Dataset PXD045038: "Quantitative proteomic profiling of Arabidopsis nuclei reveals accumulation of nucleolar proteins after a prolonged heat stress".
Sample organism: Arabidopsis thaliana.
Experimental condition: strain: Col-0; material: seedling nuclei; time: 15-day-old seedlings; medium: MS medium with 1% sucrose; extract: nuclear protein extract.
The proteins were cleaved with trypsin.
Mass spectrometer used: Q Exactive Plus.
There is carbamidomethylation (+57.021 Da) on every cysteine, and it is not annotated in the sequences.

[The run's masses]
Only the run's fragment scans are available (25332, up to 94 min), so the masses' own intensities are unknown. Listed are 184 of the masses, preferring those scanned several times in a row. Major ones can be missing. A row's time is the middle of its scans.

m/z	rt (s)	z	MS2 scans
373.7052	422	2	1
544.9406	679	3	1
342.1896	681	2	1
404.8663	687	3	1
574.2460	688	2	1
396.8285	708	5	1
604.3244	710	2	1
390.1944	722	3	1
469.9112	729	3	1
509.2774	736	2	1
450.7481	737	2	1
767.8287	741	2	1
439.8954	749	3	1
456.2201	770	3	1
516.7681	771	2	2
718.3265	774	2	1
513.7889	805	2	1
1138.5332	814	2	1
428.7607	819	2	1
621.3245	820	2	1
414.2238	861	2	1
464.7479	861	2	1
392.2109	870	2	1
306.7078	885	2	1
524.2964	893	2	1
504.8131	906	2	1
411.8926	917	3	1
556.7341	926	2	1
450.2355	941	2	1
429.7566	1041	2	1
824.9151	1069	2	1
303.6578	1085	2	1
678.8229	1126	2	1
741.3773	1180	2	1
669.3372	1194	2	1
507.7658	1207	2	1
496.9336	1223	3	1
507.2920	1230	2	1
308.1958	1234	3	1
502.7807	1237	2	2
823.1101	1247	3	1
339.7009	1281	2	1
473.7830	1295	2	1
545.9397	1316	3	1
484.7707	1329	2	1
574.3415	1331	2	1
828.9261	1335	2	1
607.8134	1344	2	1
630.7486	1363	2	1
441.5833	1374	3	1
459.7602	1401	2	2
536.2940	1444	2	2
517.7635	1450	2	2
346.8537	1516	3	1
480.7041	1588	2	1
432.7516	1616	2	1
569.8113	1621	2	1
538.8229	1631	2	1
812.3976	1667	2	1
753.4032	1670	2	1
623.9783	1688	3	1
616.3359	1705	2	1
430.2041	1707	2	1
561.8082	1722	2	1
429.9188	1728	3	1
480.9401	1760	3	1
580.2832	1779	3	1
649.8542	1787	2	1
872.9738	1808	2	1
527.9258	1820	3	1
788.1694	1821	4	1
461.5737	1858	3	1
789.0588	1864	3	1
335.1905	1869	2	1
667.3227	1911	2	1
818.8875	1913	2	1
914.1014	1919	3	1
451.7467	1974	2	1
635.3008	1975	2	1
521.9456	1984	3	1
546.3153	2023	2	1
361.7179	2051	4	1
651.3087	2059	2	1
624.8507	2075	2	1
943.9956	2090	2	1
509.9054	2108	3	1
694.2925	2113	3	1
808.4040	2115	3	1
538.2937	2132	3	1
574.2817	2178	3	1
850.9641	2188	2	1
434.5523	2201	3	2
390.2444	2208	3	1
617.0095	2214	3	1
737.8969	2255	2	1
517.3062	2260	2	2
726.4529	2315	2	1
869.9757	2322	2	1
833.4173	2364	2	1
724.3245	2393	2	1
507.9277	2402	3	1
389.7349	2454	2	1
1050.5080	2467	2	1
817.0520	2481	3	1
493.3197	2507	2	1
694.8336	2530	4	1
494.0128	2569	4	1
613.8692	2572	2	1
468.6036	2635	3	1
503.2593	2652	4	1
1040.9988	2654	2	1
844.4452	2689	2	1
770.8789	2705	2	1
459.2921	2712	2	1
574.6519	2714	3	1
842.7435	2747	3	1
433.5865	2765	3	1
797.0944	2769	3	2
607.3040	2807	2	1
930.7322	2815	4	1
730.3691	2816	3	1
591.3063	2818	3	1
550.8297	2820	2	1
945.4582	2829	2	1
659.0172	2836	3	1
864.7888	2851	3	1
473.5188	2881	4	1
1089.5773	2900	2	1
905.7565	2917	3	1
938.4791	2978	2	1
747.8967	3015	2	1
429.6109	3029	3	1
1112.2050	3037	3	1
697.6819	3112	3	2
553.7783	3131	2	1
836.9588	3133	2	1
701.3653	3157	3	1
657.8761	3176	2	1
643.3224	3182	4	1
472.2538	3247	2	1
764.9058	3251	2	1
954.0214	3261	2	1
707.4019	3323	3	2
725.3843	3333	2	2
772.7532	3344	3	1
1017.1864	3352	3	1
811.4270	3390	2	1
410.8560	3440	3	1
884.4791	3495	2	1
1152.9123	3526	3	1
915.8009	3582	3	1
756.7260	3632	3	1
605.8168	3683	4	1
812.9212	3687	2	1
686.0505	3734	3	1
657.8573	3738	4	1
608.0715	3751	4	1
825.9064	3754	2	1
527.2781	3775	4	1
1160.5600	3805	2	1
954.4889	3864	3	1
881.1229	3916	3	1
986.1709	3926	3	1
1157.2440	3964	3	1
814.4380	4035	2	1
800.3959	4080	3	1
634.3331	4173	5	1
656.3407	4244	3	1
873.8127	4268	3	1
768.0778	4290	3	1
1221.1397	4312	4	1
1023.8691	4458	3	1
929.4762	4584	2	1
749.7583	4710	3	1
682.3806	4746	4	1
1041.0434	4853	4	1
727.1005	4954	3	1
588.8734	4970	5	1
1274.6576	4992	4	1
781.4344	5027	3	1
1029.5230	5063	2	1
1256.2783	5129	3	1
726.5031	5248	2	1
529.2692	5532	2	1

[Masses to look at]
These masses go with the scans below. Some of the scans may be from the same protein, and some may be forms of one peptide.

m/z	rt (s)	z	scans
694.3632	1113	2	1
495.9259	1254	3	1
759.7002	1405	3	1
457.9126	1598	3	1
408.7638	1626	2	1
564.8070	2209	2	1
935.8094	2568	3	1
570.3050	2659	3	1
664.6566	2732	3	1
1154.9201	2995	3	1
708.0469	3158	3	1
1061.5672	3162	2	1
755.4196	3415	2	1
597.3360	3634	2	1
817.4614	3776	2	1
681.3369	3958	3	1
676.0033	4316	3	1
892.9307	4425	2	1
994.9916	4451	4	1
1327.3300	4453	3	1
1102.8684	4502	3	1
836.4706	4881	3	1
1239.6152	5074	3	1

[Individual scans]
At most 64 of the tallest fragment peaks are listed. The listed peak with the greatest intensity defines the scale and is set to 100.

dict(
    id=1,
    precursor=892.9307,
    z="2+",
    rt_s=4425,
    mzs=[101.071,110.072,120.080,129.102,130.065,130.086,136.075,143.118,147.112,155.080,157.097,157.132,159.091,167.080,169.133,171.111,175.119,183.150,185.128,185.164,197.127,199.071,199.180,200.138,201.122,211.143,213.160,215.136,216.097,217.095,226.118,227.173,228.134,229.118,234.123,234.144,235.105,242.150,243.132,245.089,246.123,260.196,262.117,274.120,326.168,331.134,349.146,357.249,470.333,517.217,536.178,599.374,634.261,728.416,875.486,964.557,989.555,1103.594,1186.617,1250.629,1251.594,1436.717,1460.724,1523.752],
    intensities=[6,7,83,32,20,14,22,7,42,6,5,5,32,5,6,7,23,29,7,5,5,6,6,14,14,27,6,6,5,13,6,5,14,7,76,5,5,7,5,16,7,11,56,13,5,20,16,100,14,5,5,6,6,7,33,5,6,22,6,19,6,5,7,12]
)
Interpreted peaks: 147.112: y1 +K; 260.196: y2 +I; 357.249: y3 +P; 470.333: y4 +I; 599.374: y5 +E; 728.416: y6 +E; 875.486: y7 +F; 1103.594: y9 +DI; 1250.629: y10 +M(ox); 1436.717: y11 +W; 1523.752: y12 +S; 262.117: b2 +NF; 349.146: b3 +S; 129.102: y1-18; 130.086: y1-17; 245.089: b2-17; 517.217: b4-18; 234.123: a2; 183.150: IP-28 internal; 201.122: DI-28 internal; 211.143: IP internal; 215.136: EI-28 internal; 217.095: FS-18 internal; 229.118: DI internal; 235.105: FS internal; 243.132: EI internal; 246.123: SW-28 internal; 274.120: SW internal; 536.178: SWM(ox)D internal; 120.080: F immonium; 159.091: W immonium
Proposed sequence: NFSWM(ox)DIFEEIPIK (confidence 99%)

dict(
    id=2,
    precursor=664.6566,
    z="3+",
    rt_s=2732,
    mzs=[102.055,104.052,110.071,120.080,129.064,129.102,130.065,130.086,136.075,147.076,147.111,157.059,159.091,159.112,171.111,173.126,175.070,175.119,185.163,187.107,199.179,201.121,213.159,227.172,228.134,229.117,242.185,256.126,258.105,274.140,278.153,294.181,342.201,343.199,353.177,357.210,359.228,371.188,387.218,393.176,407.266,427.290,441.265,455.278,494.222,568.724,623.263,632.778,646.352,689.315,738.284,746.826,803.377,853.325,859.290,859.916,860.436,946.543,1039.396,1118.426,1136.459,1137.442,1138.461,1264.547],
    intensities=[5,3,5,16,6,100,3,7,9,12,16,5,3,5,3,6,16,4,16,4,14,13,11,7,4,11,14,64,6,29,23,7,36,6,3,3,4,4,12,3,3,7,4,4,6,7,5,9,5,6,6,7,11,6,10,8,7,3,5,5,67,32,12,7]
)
Interpreted peaks: 147.111: y1 +K; 278.153: y2 +M; 393.176: y3 +D; 494.222: y4 +T; 623.263: y5 +E; 738.284: y6 +D; 853.325: y7 +D; 1039.396: y8 +W; 1136.459: y9 +P; 568.724: y9^2; 1264.547: y10 +K; 632.778: y10^2; 689.315: y11^2 +I; 746.826: y12^2 +D; 803.377: y13^2 +I; 859.916: y14^2 +L; 175.070: b2 +SS; 274.140: b3 +V; 387.218: b4 +L; 129.102: y1-18; 130.086: y1-17; 1118.426: y9-18; 157.059: b2-18; 256.126: b3-18; 147.076: a2; 359.228: a4; 159.112: SV-28 internal; 185.163: VL-28 internal; 187.107: SV internal; 199.179: LI-28 internal; 201.121: ID-28 internal; 213.159: VL internal; 227.172: LI internal; 229.117: ID internal; 242.185: IK internal; 342.201: LID internal; 357.210: DIK internal; 441.265: VLID internal; 102.055: E immonium; 104.052: M immonium; 159.091: W immonium
Proposed sequence: SSVLIDIKPWDDETDMK (confidence 95%)

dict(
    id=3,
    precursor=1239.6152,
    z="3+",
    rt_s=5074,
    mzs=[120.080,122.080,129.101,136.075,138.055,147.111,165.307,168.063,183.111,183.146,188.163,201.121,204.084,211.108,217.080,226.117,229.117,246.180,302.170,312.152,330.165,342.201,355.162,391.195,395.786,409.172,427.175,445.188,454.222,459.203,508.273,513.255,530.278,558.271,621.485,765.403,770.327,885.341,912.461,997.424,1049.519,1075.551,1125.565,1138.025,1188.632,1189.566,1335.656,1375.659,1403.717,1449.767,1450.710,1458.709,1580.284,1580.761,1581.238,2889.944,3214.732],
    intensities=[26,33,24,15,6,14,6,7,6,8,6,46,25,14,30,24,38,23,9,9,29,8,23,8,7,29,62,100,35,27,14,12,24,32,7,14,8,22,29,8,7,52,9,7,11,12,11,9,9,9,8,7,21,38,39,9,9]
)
Interpreted peaks: 147.111: y1 +K; 246.180: y2 +V; 508.273: y4 +FD; 765.403: y7 +GSL; 1075.551: y9 +YF; 1188.632: y10 +L; 1449.767: y12 +NF; 1580.284: y29^2; 229.117: b2 +EV; 330.165: b3 +T; 445.188: b4 +D; 558.271: b5 +I; 129.101: y1-18; 1458.709: y27-18^2; 211.108: b2-18; 312.152: b3-18; 427.175: b4-18; 1125.565: b22-18^2; 201.121: a2; 302.170: a3; 530.278: a5; 217.080: TD internal; 226.117: PQ internal; 355.162: PQE internal; 120.080: F immonium; 136.075: Y immonium
Proposed sequence: EVTDIPQEVSGGDDGAKLEDLVNFLYFGSLFDVK (confidence 90%)

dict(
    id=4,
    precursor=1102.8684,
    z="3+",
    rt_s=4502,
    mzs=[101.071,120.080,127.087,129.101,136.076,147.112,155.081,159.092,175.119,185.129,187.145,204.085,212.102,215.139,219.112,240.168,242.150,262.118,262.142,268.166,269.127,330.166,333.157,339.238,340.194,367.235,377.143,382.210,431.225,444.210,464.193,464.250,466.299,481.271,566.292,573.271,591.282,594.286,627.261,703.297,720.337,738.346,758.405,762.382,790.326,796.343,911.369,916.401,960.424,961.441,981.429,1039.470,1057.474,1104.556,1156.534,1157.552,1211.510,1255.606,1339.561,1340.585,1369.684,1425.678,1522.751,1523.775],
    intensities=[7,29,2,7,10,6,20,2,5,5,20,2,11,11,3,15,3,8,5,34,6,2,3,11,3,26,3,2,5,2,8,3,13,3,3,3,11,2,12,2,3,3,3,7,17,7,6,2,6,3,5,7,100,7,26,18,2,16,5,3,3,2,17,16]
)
Interpreted peaks: 147.112: y1 +K; 262.142: y2 +D; 464.193: y4 +SD; 627.261: y5 +Y; 790.326: y6 +Y; 960.424: y8 +GI; 1057.474: y9 +P; 1156.534: y10 +V; 1255.606: y11 +V; 1522.751: y14 +PGL; 215.139: b2 +TI; 330.166: b3 +D; 444.210: b4 +N; 591.282: b5 +F; 738.346: b6 +F; 981.429: b8 +NE; 1211.510: b10 +TE; 1339.561: b11 +Q; 129.101: y1-18; 1039.470: y9-18; 1104.556: y20-17^2; 573.271: b5-18; 720.337: b6-18; 187.145: a2; 127.087: PG-28 internal; 155.081: PG internal; 185.129: LA internal; 212.102: NP internal; 219.112: AF internal; 242.150: QL internal; 262.118: NF internal; 268.166: PGL internal; 333.157: AFN internal; 367.235: PGLV internal; 377.143: DNF internal; 382.210: NPGL internal; 431.225: PGIY internal; 466.299: PGLVV internal; 594.286: PGIYY internal; 101.071: Q immonium; 120.080: F immonium; 136.076: Y immonium
Proposed sequence: TIDNFFNETEQLAFNPGLVVPGIYYSDDK (confidence 99%)

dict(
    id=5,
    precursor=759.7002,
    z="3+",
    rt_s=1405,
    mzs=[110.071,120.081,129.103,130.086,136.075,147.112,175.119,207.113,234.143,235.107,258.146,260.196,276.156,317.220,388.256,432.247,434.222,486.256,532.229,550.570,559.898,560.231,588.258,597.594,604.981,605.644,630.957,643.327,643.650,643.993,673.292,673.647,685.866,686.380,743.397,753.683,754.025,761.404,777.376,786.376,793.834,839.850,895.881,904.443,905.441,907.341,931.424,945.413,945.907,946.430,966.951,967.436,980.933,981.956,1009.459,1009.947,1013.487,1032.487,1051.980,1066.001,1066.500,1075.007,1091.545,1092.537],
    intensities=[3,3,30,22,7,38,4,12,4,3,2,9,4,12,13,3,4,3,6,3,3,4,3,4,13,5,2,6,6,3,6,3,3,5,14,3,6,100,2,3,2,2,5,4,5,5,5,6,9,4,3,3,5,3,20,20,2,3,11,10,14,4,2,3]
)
Interpreted peaks: 147.112: y1 +K; 260.196: y2 +L; 317.220: y3 +G; 388.256: y4 +A; 685.866: y12^2; 743.397: y13^2 +D; 235.107: b2 +SF; 907.341: b8; 532.229: b9^2 +R; 895.881: b15^2; 945.413: b16^2 +V; 980.933: b17^2 +A; 1009.459: b18^2 +G; 1066.001: b19^2 +L; 129.103: y1-18; 130.086: y1-17; 1013.487: y18-17^2; 207.113: a2; 753.683: precursor-18^3; 754.025: precursor-17^3; 110.071: H immonium; 120.081: F immonium; 136.075: Y immonium; 945.907: b16^2 iso1; 1066.500: b19^2 iso1
Proposed sequence: SFDDGNRDRPYGHCLVAGLK (confidence 90%)

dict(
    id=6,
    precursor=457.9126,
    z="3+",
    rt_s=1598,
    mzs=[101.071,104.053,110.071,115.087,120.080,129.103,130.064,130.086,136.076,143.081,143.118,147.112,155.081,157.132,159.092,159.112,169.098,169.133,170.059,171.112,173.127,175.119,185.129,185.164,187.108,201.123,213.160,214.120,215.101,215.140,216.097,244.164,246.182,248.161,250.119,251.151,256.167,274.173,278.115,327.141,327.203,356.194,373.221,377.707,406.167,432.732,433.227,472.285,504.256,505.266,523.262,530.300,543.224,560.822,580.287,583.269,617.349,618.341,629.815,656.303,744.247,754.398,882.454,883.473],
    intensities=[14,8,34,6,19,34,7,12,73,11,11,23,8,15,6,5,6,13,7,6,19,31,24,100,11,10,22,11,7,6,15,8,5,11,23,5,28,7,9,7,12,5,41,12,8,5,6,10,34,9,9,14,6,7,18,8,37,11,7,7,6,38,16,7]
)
Interpreted peaks: 175.119: y1 +R; 373.221: y3 +PT; 504.256: y4 +M; 617.349: y5 +L; 754.398: y6 +H; 377.707: y6^2; 882.454: y7 +Q; 523.262: y8^2 +Y; 580.287: y9^2 +N; 629.815: y10^2 +V; 213.160: b2 +LV; 327.203: b3 +N; 356.194: y3-17; 432.732: y7-18^2; 433.227: y7-17^2; 185.164: a2; 214.120: VN internal; 250.119: NY-28 internal; 251.151: HL internal; 278.115: NY internal; 101.071: Q immonium; 104.053: M immonium; 110.071: H immonium; 136.076: Y immonium
Proposed sequence: LVNYQHLMPTR (confidence 99%)

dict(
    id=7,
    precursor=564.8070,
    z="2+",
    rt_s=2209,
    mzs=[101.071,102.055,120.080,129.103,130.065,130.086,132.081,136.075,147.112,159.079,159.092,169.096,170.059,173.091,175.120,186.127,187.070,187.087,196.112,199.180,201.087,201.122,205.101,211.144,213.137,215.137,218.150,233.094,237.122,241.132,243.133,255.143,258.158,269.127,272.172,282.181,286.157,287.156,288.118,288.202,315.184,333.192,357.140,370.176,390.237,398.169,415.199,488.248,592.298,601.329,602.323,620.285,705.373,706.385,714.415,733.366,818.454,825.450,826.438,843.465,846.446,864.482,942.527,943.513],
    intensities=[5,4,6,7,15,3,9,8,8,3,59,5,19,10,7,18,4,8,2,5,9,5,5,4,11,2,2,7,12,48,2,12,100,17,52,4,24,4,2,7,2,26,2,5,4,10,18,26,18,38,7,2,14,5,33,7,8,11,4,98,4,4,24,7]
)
Interpreted peaks: 175.120: y1 +R; 272.172: y2 +P; 488.248: y4 +SE; 601.329: y5 +L; 714.415: y6 +I; 843.465: y7 +E; 942.527: y8 +V; 286.157: b2 +WV; 415.199: b3 +E; 255.143: y2-17; 825.450: y7-18; 826.438: y7-17; 258.158: a2; 201.122: LS internal; 243.133: EI internal; 102.055: E immonium; 159.092: W immonium
Proposed sequence: WVEILSEPR (confidence 99%)

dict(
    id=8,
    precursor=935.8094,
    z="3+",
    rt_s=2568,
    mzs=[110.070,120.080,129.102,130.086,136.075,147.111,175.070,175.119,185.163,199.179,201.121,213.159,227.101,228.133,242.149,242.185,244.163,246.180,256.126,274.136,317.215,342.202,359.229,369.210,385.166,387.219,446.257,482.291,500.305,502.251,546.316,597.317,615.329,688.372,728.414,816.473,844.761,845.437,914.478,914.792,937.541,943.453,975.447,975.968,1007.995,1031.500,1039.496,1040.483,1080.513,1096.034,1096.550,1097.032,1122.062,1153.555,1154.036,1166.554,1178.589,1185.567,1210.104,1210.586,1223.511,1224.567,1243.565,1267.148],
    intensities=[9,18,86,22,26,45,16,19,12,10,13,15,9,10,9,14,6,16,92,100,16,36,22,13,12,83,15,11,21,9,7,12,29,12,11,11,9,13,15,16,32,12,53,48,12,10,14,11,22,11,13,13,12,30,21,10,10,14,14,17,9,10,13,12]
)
Compared with scan 2, this peptide measures about 813.46 Da heavier. Shared peaks include scan 2's b2, b3, b4 and y1. Shifted by that mass, divided by the ion's charge: scan 2's y9^2 to 975.447 (y16^2 here), y10^2 to 1039.496 (y17^2 here), y11^2 to 1096.034 (y18^2 here), y12^2 to 1153.555 (y19^2 here), y13^2 to 1210.104 (y20^2 here).
Interpreted peaks: 147.111: y1 +K; 246.180: y2 +V; 317.215: y3 +A; 446.257: y4 +E; 688.372: y6 +LE; 816.473: y7 +K; 975.447: y16^2; 1039.496: y17^2 +K; 1096.034: y18^2 +I; 1153.555: y19^2 +D; 1210.104: y20^2 +I; 844.761: y21^3 +L; 175.070: b2 +SS; 274.136: b3 +V; 387.219: b4 +L; 500.305: b5 +I; 615.329: b6 +D; 728.414: b7 +I; 129.102: y1-18; 130.086: y1-17; 943.453: y16-64^2; 256.126: b3-18; 369.210: b4-18; 482.291: b5-18; 597.317: b6-18; 185.163: VL-28 internal; 213.159: VL internal; 242.185: IK internal; 342.202: LID internal
Proposed sequence: SSVLIDIKPWDDETDM(ox)KKLEEAVK (confidence 99%)

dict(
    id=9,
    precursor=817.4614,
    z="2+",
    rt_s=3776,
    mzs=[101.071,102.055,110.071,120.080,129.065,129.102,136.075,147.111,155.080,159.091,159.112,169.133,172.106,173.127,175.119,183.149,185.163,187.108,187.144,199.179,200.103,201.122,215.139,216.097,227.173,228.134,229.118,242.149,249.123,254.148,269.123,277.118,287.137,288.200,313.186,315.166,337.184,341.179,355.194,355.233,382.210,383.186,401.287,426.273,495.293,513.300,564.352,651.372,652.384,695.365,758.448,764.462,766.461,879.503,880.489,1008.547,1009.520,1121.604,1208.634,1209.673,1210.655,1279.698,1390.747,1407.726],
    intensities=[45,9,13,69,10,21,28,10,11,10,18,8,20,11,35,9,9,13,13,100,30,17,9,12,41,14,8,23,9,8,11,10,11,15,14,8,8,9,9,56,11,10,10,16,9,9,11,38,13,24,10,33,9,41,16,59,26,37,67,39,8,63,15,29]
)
Interpreted peaks: 175.119: y1 +R; 288.200: y2 +L; 401.287: y3 +L; 564.352: y4 +Y; 651.372: y5 +S; 764.462: y6 +I; 879.503: y7 +D; 1008.547: y8 +E; 1121.604: y9 +L; 1208.634: y10 +S; 1279.698: y11 +A; 1407.726: y12 +Q; 227.173: b2 +II; 355.233: b3 +Q; 426.273: b4 +A; 513.300: b5 +S; 1390.747: y12-17; 695.365: y12-18^2; 495.293: b5-18; 199.179: a2; 172.106: QA-28 internal; 173.127: SL-28 internal; 200.103: QA internal; 201.122: SL internal; 229.118: DI internal; 242.149: IQ internal; 313.186: IQA internal; 101.071: Q immonium; 102.055: E immonium; 136.075: Y immonium
Proposed sequence: IIQASLEDISYLLR (confidence 99%)

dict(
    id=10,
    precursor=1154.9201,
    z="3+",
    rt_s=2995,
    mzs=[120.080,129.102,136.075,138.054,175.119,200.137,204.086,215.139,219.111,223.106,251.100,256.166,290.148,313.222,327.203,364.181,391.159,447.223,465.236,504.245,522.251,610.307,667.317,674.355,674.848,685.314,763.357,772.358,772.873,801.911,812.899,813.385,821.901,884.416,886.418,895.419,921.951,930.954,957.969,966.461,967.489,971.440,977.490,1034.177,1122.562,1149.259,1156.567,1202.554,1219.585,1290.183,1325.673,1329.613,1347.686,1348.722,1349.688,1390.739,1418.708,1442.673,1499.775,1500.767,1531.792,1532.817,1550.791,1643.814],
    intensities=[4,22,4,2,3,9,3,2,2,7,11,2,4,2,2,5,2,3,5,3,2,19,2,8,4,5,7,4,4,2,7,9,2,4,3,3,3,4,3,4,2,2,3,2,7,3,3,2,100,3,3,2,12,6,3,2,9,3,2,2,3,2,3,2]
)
Interpreted peaks: 175.119: y1 +R; 447.223: y4 +NAS; 1122.562: y10; 1219.585: y11 +P; 610.307: y11^2; 1347.686: y12 +K; 674.355: y12^2; 1418.708: y13 +A; 1531.792: y14 +L; 1290.183: y24^2; 1325.673: y25^2 +A; 1499.775: y28^2 +GYQ; 251.100: b2 +SY; 364.181: b3 +I; 465.236: b4 +T; 522.251: b5 +G; 685.314: b6 +Y; 813.385: b7 +Q; 884.416: b8 +A; 971.440: b9 +S; 1329.613: b12 +KDD; 1442.673: b13 +I; 772.358: b14^2 +T; 821.901: b15^2 +V; 895.419: b16^2 +F; 930.954: b17^2 +A; 966.461: b18^2 +A; 1202.554: y11-17; 504.245: b5-18; 667.317: b6-18; 763.357: b14-18^2; 812.899: b15-18^2; 886.418: b16-18^2; 921.951: b17-18^2; 957.969: b18-17^2; 223.106: a2; 1149.259: precursor-17^3; 200.137: AK internal; 215.139: IT internal; 219.111: FA internal; 256.166: AAL internal; 290.148: FAA internal; 313.222: LAK internal; 327.203: AALA internal; 120.080: F immonium; 136.075: Y immonium
Proposed sequence: SYITGYQASKDDITVFAALAKPPTSQYVNASR (confidence 99%)

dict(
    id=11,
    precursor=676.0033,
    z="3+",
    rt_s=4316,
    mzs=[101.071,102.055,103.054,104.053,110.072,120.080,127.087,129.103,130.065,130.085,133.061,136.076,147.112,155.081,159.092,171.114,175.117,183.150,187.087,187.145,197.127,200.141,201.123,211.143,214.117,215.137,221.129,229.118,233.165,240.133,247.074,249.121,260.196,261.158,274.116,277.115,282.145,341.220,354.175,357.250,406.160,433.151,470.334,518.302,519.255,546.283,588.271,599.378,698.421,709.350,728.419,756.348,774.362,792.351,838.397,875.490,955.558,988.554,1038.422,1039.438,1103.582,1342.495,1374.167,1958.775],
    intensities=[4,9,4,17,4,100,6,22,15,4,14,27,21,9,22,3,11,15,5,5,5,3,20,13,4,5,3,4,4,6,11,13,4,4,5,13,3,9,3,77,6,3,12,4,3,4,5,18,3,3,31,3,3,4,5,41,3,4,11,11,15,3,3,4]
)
Against scan 1, the neutral mass is about 241.14 Da heavier. Shared peaks include scan 1's y1, y2, y3, y4, y5, y6, y7 and y9.
Interpreted peaks: 147.112: y1 +K; 260.196: y2 +I; 357.250: y3 +P; 470.334: y4 +I; 599.378: y5 +E; 728.419: y6 +E; 875.490: y7 +F; 988.554: y8 +I; 1103.582: y9 +D; 519.255: b4; 1038.422: b8; 129.103: y1-18; 130.085: y1-17; 240.133: b2-18; 354.175: b3-18; 588.271: b5-18; 774.362: b6-18; 102.055: a1; 183.150: IP-28 internal; 201.123: DI-28 internal; 211.143: IP internal; 229.118: DI internal; 233.165: IF-28 internal; 247.074: MD internal; 249.121: FE-28 internal; 261.158: IF internal; 274.116: SW internal; 277.115: FE internal; 406.160: FEE internal; 433.151: WMD internal; 104.053: M immonium; 120.080: F immonium; 159.092: W immonium
Proposed sequence: EKNFSWMDIFEEIPIK (confidence 99%)

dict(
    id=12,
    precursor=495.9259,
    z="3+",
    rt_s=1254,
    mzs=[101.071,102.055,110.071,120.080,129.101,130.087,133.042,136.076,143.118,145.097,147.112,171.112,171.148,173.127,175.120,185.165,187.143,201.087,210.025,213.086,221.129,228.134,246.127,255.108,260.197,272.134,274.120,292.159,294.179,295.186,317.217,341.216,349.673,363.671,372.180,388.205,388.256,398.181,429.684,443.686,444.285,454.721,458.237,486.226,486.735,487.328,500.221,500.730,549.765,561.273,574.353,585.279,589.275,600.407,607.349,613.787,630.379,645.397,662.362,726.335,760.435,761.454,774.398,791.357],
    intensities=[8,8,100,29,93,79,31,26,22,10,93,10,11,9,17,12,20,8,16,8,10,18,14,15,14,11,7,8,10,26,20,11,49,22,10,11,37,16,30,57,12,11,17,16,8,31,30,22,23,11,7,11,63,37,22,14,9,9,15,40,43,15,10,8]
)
Relative to scan 5, the neutral mass is about 791.32 Da lighter. Recurring here: that scan's y1, y2, y3 and y4. Shifted by that mass, divided by the ion's charge: scan 5's b15^2 to 500.221 (b8^2 here), b16^2 to 549.765 (b9^2 here), b17^2 to 585.279 (b10^2 here), b18^2 to 613.787 (b11^2 here).
Interpreted peaks: 147.112: y1 +K; 260.197: y2 +L; 317.217: y3 +G; 388.256: y4 +A; 487.328: y5 +V; 600.407: y6 +L; 760.435: y7 +C; 272.134: b2 +DR; 589.275: b5 +PYG; 726.335: b6 +H; 363.671: b6^2; 443.686: b7^2 +C; 500.221: b8^2 +L; 549.765: b9^2 +V; 585.279: b10^2 +A; 613.787: b11^2 +G; 129.101: y1-18; 130.087: y1-17; 255.108: b2-17; 561.273: a5; 143.118: VA-28 internal; 171.112: VA internal; 228.134: VAG internal; 246.127: CL-28 internal; 274.120: CL internal; 341.216: LVAG internal; 110.071: H immonium; 133.042: C(cam) immonium; 136.076: Y immonium
Proposed sequence: DRPYGHCLVAGLK (confidence 99%)

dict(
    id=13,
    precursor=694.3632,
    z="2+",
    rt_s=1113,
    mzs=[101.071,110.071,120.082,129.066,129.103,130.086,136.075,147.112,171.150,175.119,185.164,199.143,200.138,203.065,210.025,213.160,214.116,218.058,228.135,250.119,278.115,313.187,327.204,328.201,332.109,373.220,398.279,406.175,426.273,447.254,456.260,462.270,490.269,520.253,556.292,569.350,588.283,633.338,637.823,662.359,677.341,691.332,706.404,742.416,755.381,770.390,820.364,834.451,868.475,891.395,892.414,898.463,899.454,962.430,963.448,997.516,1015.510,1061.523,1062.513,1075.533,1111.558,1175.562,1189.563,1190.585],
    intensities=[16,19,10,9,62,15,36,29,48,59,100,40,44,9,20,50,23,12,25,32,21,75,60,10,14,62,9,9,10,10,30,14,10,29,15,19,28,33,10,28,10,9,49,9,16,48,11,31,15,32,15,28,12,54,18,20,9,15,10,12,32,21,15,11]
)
Interpreted peaks: no ion series assigned
Proposed sequence: no peptide assigned

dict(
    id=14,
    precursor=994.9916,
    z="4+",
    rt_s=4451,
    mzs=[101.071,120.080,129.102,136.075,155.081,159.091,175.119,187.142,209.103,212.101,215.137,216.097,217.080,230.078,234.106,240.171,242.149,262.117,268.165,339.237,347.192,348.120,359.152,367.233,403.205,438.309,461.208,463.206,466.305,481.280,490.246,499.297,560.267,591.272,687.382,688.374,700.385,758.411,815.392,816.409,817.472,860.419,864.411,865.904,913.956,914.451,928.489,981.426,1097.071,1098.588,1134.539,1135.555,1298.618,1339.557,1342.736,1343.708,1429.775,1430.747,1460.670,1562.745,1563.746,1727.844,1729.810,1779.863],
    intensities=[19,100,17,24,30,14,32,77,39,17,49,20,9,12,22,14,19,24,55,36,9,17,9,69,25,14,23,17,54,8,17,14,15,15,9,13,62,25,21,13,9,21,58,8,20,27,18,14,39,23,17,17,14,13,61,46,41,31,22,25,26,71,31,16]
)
Against scan 4, the neutral mass is about 670.35 Da heavier. Recurring here: scan 4's b2, b5, b8 and b11. Moved by the same mass: that scan's y1 to 817.472 (y6 here), y4 to 1134.539 (y9 here), y6 to 1460.670 (y11 here), y9 to 1727.844 (y14 here).
Interpreted peaks: 175.119: y1 +R; 463.206: y3 +QC; 817.472: y6 +KLL; 1134.539: y9 +SDD; 1460.670: y11 +YY; 1727.844: y14 +PGI; 864.411: y14^2; 913.956: y15^2 +V; 1097.071: y19^2; 215.137: b2 +TI; 591.272: b5 +DNF; 981.426: b8 +FNE; 1339.557: b11 +TEQ; 187.142: a2; 268.165: PGL internal; 359.152: TEQ internal; 367.233: PGLV internal; 101.071: Q immonium; 120.080: F immonium; 136.075: Y immonium; 914.451: y15^2 iso1
Proposed sequence: TIDNFFNETEQLAFNPGLVVPGIYYSDDKLLQCR (confidence 90%)

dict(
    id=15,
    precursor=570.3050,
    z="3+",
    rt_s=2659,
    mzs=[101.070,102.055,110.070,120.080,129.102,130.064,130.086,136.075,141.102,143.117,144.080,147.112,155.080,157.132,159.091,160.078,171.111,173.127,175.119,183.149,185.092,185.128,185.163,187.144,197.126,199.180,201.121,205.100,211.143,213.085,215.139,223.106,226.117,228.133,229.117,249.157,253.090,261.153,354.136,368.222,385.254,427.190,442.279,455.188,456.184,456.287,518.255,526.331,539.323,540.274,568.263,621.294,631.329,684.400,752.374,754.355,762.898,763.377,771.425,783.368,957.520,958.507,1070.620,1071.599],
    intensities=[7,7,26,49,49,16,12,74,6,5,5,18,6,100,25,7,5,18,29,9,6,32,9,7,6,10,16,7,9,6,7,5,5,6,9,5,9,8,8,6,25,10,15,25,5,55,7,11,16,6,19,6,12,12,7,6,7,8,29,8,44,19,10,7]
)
Interpreted peaks: 175.119: y1 +R; 385.254: y3 +PL; 456.287: y4 +A; 684.400: y6 +LD; 771.425: y7 +S; 957.520: y8 +W; 1070.620: y9 +I; 762.898: y13^2; 185.128: b2 +AL; 368.222: y3-17; 621.294: b6-18; 157.132: a2; 455.188: TTDH internal; 110.070: H immonium; 159.091: W immonium
Proposed sequence: ALTTDHIWSLDAPLR (confidence 99%)

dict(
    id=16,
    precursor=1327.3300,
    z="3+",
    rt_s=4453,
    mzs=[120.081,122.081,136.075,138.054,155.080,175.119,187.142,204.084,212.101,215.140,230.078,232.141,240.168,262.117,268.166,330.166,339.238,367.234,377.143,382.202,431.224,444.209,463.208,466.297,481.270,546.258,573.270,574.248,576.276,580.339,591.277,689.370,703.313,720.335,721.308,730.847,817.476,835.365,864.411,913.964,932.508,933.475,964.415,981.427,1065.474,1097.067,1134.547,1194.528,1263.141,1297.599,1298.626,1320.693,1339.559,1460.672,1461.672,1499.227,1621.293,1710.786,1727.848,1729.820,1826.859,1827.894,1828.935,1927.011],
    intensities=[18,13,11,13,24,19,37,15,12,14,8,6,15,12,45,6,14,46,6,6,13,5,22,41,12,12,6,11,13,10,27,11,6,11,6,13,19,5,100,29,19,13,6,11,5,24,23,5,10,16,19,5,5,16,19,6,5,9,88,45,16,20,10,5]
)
Interpreted peaks: 175.119: y1 +R; 463.208: y3 +QC; 689.370: y5 +LL; 817.476: y6 +K; 932.508: y7 +D; 1134.547: y9 +SD; 1297.599: y10 +Y; 1460.672: y11 +Y; 730.847: y11^2; 1727.848: y14 +PGI; 864.411: y14^2; 913.964: y15^2 +V; 1097.067: y19^2; 1263.141: y22^2 +AFN; 215.140: b2 +TI; 330.166: b3 +D; 444.209: b4 +N; 591.277: b5 +F; 981.427: b8 +FNE; 1339.559: b11 +TEQ; 1710.786: y14-17; 573.270: b5-18; 574.248: b5-17; 720.335: b6-18; 721.308: b6-17; 835.365: b7-17; 964.415: b8-17; 1065.474: b9-17; 187.142: a2; 155.080: PG internal; 212.101: NP internal; 230.078: DN internal; 262.117: NF internal; 268.166: PGL internal; 367.234: PGLV internal; 377.143: DNF internal; 120.081: F immonium; 136.075: Y immonium; 1461.672: y11 iso1
Proposed sequence: TIDNFFNETEQLAFNPGLVVPGIYYSDDKLLQCR as its M+3 isotope (confidence 98%)

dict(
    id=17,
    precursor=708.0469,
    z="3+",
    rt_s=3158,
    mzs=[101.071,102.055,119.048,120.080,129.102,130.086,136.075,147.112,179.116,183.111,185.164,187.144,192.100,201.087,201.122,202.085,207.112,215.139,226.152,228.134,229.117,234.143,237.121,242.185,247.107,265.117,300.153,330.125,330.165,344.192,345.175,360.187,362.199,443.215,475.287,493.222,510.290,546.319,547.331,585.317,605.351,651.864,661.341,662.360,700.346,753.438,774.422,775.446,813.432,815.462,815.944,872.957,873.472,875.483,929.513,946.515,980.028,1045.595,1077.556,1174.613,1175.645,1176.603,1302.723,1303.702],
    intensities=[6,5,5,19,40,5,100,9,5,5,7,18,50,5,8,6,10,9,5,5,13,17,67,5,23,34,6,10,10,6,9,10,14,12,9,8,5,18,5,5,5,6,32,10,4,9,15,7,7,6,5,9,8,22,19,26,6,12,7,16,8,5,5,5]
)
Interpreted peaks: 147.112: y1 +K; 234.143: y2 +S; 362.199: y3 +Q; 475.287: y4 +L; 546.319: y5 +A; 661.341: y6 +D; 774.422: y7 +L; 875.483: y8 +T; 946.515: y9 +A; 1045.595: y10 +V; 1174.613: y11 +E; 1302.723: y12 +K; 651.864: y12^2; 815.462: y15^2 +VDL; 872.957: y16^2 +D; 929.513: y17^2 +L; 980.028: y18^2 +T; 265.117: b2 +YT; 493.222: b4 +LD; 1077.556: b9; 1176.603: b10 +V; 129.102: y1-18; 130.086: y1-17; 344.192: y3-18; 345.175: y3-17; 247.107: b2-18; 360.187: b3-18; 237.121: a2; 187.144: TL-28 internal; 201.122: LD-28 internal; 215.139: TL internal; 229.117: LD internal; 242.185: LK internal; 300.153: EVA internal; 330.125: DVD internal; 330.165: TLD internal; 101.071: Q immonium; 102.055: E immonium; 136.075: Y immonium
Proposed sequence: YTLDVDLKEVATLDALQSK (confidence 99%)

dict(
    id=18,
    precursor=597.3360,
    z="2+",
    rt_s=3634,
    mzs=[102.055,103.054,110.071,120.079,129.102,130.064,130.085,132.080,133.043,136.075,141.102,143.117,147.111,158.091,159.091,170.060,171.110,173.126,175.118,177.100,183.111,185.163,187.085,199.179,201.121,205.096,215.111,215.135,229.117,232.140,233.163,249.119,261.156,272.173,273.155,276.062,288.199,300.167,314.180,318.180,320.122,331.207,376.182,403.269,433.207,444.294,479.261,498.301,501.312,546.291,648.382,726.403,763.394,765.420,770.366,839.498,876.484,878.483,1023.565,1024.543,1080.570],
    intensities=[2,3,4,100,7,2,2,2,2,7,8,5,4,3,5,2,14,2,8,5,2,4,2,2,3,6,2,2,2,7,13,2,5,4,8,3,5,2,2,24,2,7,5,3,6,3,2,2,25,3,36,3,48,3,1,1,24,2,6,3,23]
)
Interpreted peaks: 175.118: y1 +R; 232.140: y2 +G; 331.207: y3 +V; 444.294: y4 +I; 501.312: y5 +G; 648.382: y6 +F; 876.484: y8 +LD; 1023.565: y9 +F; 1080.570: y10 +G; 171.110: b2 +IG; 318.180: b3 +F; 546.291: b5 +LD; 158.091: y1-17; 215.111: y2-17; 314.180: y3-17; 300.167: b3-18; 143.117: a2; 177.100: GF-28 internal; 201.121: LD-28 internal; 205.096: GF internal; 229.117: LD internal; 233.163: FL-28 internal; 261.156: FL internal; 320.122: DFG internal; 376.182: FLD internal; 433.207: GFLD internal; 120.079: F immonium
Proposed sequence: IGFLDFGIVGR (confidence 99%)

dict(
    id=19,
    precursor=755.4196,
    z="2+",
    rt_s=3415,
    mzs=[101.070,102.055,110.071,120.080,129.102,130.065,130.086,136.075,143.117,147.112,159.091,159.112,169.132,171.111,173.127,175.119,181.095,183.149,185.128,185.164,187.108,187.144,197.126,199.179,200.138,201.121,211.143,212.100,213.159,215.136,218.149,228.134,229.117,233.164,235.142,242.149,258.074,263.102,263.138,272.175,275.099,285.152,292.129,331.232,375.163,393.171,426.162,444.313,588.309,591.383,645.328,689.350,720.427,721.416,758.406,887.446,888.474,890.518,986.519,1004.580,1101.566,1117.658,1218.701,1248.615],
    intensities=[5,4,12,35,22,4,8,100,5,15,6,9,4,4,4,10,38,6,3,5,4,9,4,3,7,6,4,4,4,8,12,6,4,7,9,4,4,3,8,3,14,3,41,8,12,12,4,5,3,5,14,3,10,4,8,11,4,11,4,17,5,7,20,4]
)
Interpreted peaks: 147.112: y1 +K; 218.149: y2 +A; 331.232: y3 +L; 444.313: y4 +L; 591.383: y5 +F; 720.427: y6 +E; 890.518: y8 +GI; 1004.580: y9 +N; 1117.658: y10 +L; 1218.701: y11 +T; 292.129: b2 +YQ; 393.171: b3 +T; 129.102: y1-18; 130.086: y1-17; 200.138: y2-18; 201.121: y2-17; 275.099: b2-17; 375.163: b3-18; 143.117: GI-28 internal; 171.111: GI internal; 185.128: LA internal; 187.144: TL-28 internal; 197.126: TL-18 internal; 215.136: TL internal; 228.134: LN internal; 285.152: LNG internal; 101.070: Q immonium; 102.055: E immonium; 120.080: F immonium; 136.075: Y immonium
Proposed sequence: YQTLNGIEFLLAK (confidence 99%)

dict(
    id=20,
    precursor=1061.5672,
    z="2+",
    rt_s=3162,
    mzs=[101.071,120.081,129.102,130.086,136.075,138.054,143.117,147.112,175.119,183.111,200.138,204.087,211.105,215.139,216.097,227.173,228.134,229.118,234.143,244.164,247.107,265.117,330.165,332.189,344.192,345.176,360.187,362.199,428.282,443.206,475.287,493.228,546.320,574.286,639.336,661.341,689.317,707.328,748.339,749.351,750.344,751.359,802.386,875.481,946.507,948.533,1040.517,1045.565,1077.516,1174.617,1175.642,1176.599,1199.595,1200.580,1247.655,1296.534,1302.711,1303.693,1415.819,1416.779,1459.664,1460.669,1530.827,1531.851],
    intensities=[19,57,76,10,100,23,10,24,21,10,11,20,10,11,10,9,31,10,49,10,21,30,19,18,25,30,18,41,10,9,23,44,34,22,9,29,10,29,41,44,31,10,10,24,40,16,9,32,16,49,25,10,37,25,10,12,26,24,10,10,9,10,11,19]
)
Same neutral mass as scan 17, in a different charge state and at about the same time. Shared peaks include that scan's y3, y4, y5, y6, y8, y9, y11 and y12.
Interpreted peaks: 147.112: y1 +K; 234.143: y2 +S; 362.199: y3 +Q; 475.287: y4 +L; 546.320: y5 +A; 661.341: y6 +D; 875.481: y8 +TL; 946.507: y9 +A; 1045.565: y10 +V; 1174.617: y11 +E; 1302.711: y12 +K; 1415.819: y13 +L; 1530.827: y14 +D; 265.117: b2 +YT; 493.228: b4 +LD; 707.328: b6 +VD; 1176.599: b10; 1247.655: b11 +A; 129.102: y1-18; 130.086: y1-17; 344.192: y3-18; 345.176: y3-17; 247.107: b2-18; 360.187: b3-18; 574.286: b5-18; 689.317: b6-18; 802.386: b7-18; 215.139: TL internal; 216.097: QS internal; 229.118: LD internal; 330.165: TLD internal; 101.071: Q immonium; 136.075: Y immonium
Proposed sequence: YTLDVDLKEVATLDALQSK (confidence 99%)

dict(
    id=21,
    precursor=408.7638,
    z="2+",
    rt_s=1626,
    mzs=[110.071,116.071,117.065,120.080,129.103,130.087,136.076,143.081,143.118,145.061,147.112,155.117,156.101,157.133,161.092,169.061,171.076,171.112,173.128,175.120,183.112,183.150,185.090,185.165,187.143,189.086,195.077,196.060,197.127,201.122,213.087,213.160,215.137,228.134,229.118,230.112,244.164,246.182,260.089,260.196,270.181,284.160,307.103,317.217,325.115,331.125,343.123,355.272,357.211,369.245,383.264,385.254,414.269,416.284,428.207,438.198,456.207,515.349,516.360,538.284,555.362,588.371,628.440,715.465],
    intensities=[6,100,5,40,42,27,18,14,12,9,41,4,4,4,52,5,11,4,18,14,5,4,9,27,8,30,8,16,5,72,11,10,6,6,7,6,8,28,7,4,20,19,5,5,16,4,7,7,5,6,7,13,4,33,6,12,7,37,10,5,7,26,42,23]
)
Interpreted peaks: 147.112: y1 +K; 246.182: y2 +V; 416.284: y4 +GI; 515.349: y5 +V; 628.440: y6 +L; 715.465: y7 +S; 189.086: b2 +TS; 129.103: y1-18; 130.087: y1-17; 171.076: b2-18; 284.160: b3-18; 161.092: a2; 270.181: LVG internal; 357.211: SLVG internal; 369.245: VGIV internal; 383.264: LVGI internal
Proposed sequence: TSLVGIVK (confidence 99%)

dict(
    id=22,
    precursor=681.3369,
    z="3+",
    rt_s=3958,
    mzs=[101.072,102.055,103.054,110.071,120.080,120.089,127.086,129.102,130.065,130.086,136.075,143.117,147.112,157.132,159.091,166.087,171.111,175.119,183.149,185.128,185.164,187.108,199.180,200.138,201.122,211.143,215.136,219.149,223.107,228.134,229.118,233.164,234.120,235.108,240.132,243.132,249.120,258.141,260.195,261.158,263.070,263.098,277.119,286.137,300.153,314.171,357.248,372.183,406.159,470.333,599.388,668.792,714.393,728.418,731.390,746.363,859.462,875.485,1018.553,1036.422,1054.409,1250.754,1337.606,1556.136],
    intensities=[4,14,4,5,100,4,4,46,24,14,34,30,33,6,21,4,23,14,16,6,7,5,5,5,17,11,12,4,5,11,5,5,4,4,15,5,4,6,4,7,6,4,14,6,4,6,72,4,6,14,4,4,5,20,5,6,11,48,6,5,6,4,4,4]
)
Against scan 11, this peptide measures about 16.00 Da heavier. Recurring here: scan 11's y1, y2, y3, y4, y5, y6 and y7. Shifted by that mass: that scan's b8 to 1054.409.
Interpreted peaks: 147.112: y1 +K; 260.195: y2 +I; 357.248: y3 +P; 470.333: y4 +I; 599.388: y5 +E; 728.418: y6 +E; 875.485: y7 +F; 258.141: b2 +EK; 372.183: b3 +N; 1054.409: b8; 129.102: y1-18; 130.086: y1-17; 240.132: b2-18; 1036.422: b8-18; 102.055: a1; 183.149: IP-28 internal; 201.122: DI-28 internal; 211.143: IP internal; 215.136: EI-28 internal; 229.118: DI internal; 233.164: IF-28 internal; 235.108: FS internal; 243.132: EI internal; 249.120: FE-28 internal; 261.158: IF internal; 263.070: M(ox)D internal; 277.119: FE internal; 406.159: FEE internal; 120.080: F immonium; 159.091: W immonium
Proposed sequence: EKNFSWM(ox)DIFEEIPIK (confidence 99%)

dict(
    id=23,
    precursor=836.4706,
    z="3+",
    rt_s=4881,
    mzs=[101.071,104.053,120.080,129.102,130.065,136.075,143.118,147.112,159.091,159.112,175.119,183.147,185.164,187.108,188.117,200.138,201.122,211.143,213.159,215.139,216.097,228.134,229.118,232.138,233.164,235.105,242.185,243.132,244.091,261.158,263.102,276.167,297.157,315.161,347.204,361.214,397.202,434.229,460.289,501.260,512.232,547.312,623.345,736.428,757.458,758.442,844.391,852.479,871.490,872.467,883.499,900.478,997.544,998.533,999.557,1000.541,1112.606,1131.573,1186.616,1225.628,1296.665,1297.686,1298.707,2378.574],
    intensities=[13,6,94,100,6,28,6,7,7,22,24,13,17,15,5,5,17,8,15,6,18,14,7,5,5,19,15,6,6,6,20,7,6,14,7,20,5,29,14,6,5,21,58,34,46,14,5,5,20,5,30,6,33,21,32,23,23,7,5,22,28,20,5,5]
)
Interpreted peaks: 175.119: y1 +R; 361.214: y3 +VS; 460.289: y4 +V; 623.345: y5 +Y; 736.428: y6 +I; 883.499: y7 +F; 997.544: y8 +N; 213.159: b2 +VL; 852.479: b8; 999.557: b9 +F; 547.312: y9-17^2; 998.533: y17-17^2; 211.143: b4-17^2; 185.164: a2; 159.112: VS-28 internal; 187.108: VS internal; 200.138: LN-28 internal; 201.122: DL-28 internal; 215.139: IE-28 internal; 228.134: LN internal; 229.118: DL internal; 233.164: FL-28 internal; 235.105: DF-28 internal; 242.185: LK internal; 243.132: IE internal; 261.158: FL internal; 263.102: DF internal; 512.232: PGIED internal; 120.080: F immonium; 136.075: Y immonium
Proposed sequence: VLKPGIEDFLVADLNFIYVVSR (confidence 90%)

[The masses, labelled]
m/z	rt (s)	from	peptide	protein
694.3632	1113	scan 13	not assigned	-
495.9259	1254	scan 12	DRPYGHCLVAGLK	RPL27C
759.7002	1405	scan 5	SFDDGNRDRPYGHCLVAGLK	RPL27C
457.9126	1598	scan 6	LVNYQHLMPTR	RPL27C (or a close relative)
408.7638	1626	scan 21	TSLVGIVK	At5g05200
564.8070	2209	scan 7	WVEILSEPR	CAT3
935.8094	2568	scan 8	SSVLIDIKPWDDETDM(ox)KKLEEAVK	At1g30230
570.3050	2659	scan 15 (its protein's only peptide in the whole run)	ALTTDHIWSLDAPLR	AT3g19120/MVI11_3 (Q9LJL8) (rests on one peptide)
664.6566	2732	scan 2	SSVLIDIKPWDDETDMK	At1g30230
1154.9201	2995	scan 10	SYITGYQASKDDITVFAALAKPPTSQYVNASR	At1g30230
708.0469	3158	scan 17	YTLDVDLKEVATLDALQSK	RPL27C
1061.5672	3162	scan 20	YTLDVDLKEVATLDALQSK	RPL27C
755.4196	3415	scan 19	YQTLNGIEFLLAK	RER3
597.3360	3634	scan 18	IGFLDFGIVGR	At5g05200
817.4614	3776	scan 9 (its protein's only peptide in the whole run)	IIQASLEDISYLLR	CYP37 (rests on one peptide)
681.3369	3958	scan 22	EKNFSWM(ox)DIFEEIPIK	TIF3H1
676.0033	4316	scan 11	EKNFSWMDIFEEIPIK	TIF3H1
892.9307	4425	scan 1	NFSWM(ox)DIFEEIPIK	TIF3H1
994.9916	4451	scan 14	TIDNFFNETEQLAFNPGLVVPGIYYSDDKLLQCR	CAT3
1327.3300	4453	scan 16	TIDNFFNETEQLAFNPGLVVPGIYYSDDKLLQCR as its M+3 isotope	CAT3
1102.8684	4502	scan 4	TIDNFFNETEQLAFNPGLVVPGIYYSDDK	CAT3
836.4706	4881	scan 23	VLKPGIEDFLVADLNFIYVVSR	At5g05200
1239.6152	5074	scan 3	EVTDIPQEVSGGDDGAKLEDLVNFLYFGSLFDVK	hypothetical protein (A0A178W3A8)

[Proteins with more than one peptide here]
- Scans 1, 11 and 22: 2 peptides of Eukaryotic translation initiation factor 3 subunit H (TIF3H1, Q9C5Z2). These scans cover residues 174-189 of its 337 residues.
- Scans 2, 8 and 10: 3 peptides of Elongation factor 1-delta 1 (At1g30230, P48006). These scans cover residues 24-55 and 143-166 of its 231 residues.
- Scans 4, 7, 14 and 16: 3 peptides of Catalase-3 (CAT3, Q42547). These scans cover residues 311-344 and 450-458 of its 492 residues.
- Scans 5, 6, 12, 17 and 20: 4 peptides of Large ribosomal subunit protein eL27x (RPL27C, P51419). These scans cover residues 28-47 and 74-103 of its 135 residues. 1 of the peptides could also come from a close relative.
- Scans 18, 21 and 23: 3 peptides of Uncharacterized aarF domain-containing protein kinase At5g05200, chloroplastic (At5g05200, Q9ASX5). These scans cover residues 225-246, 258-265 and 376-386 of its 540 residues.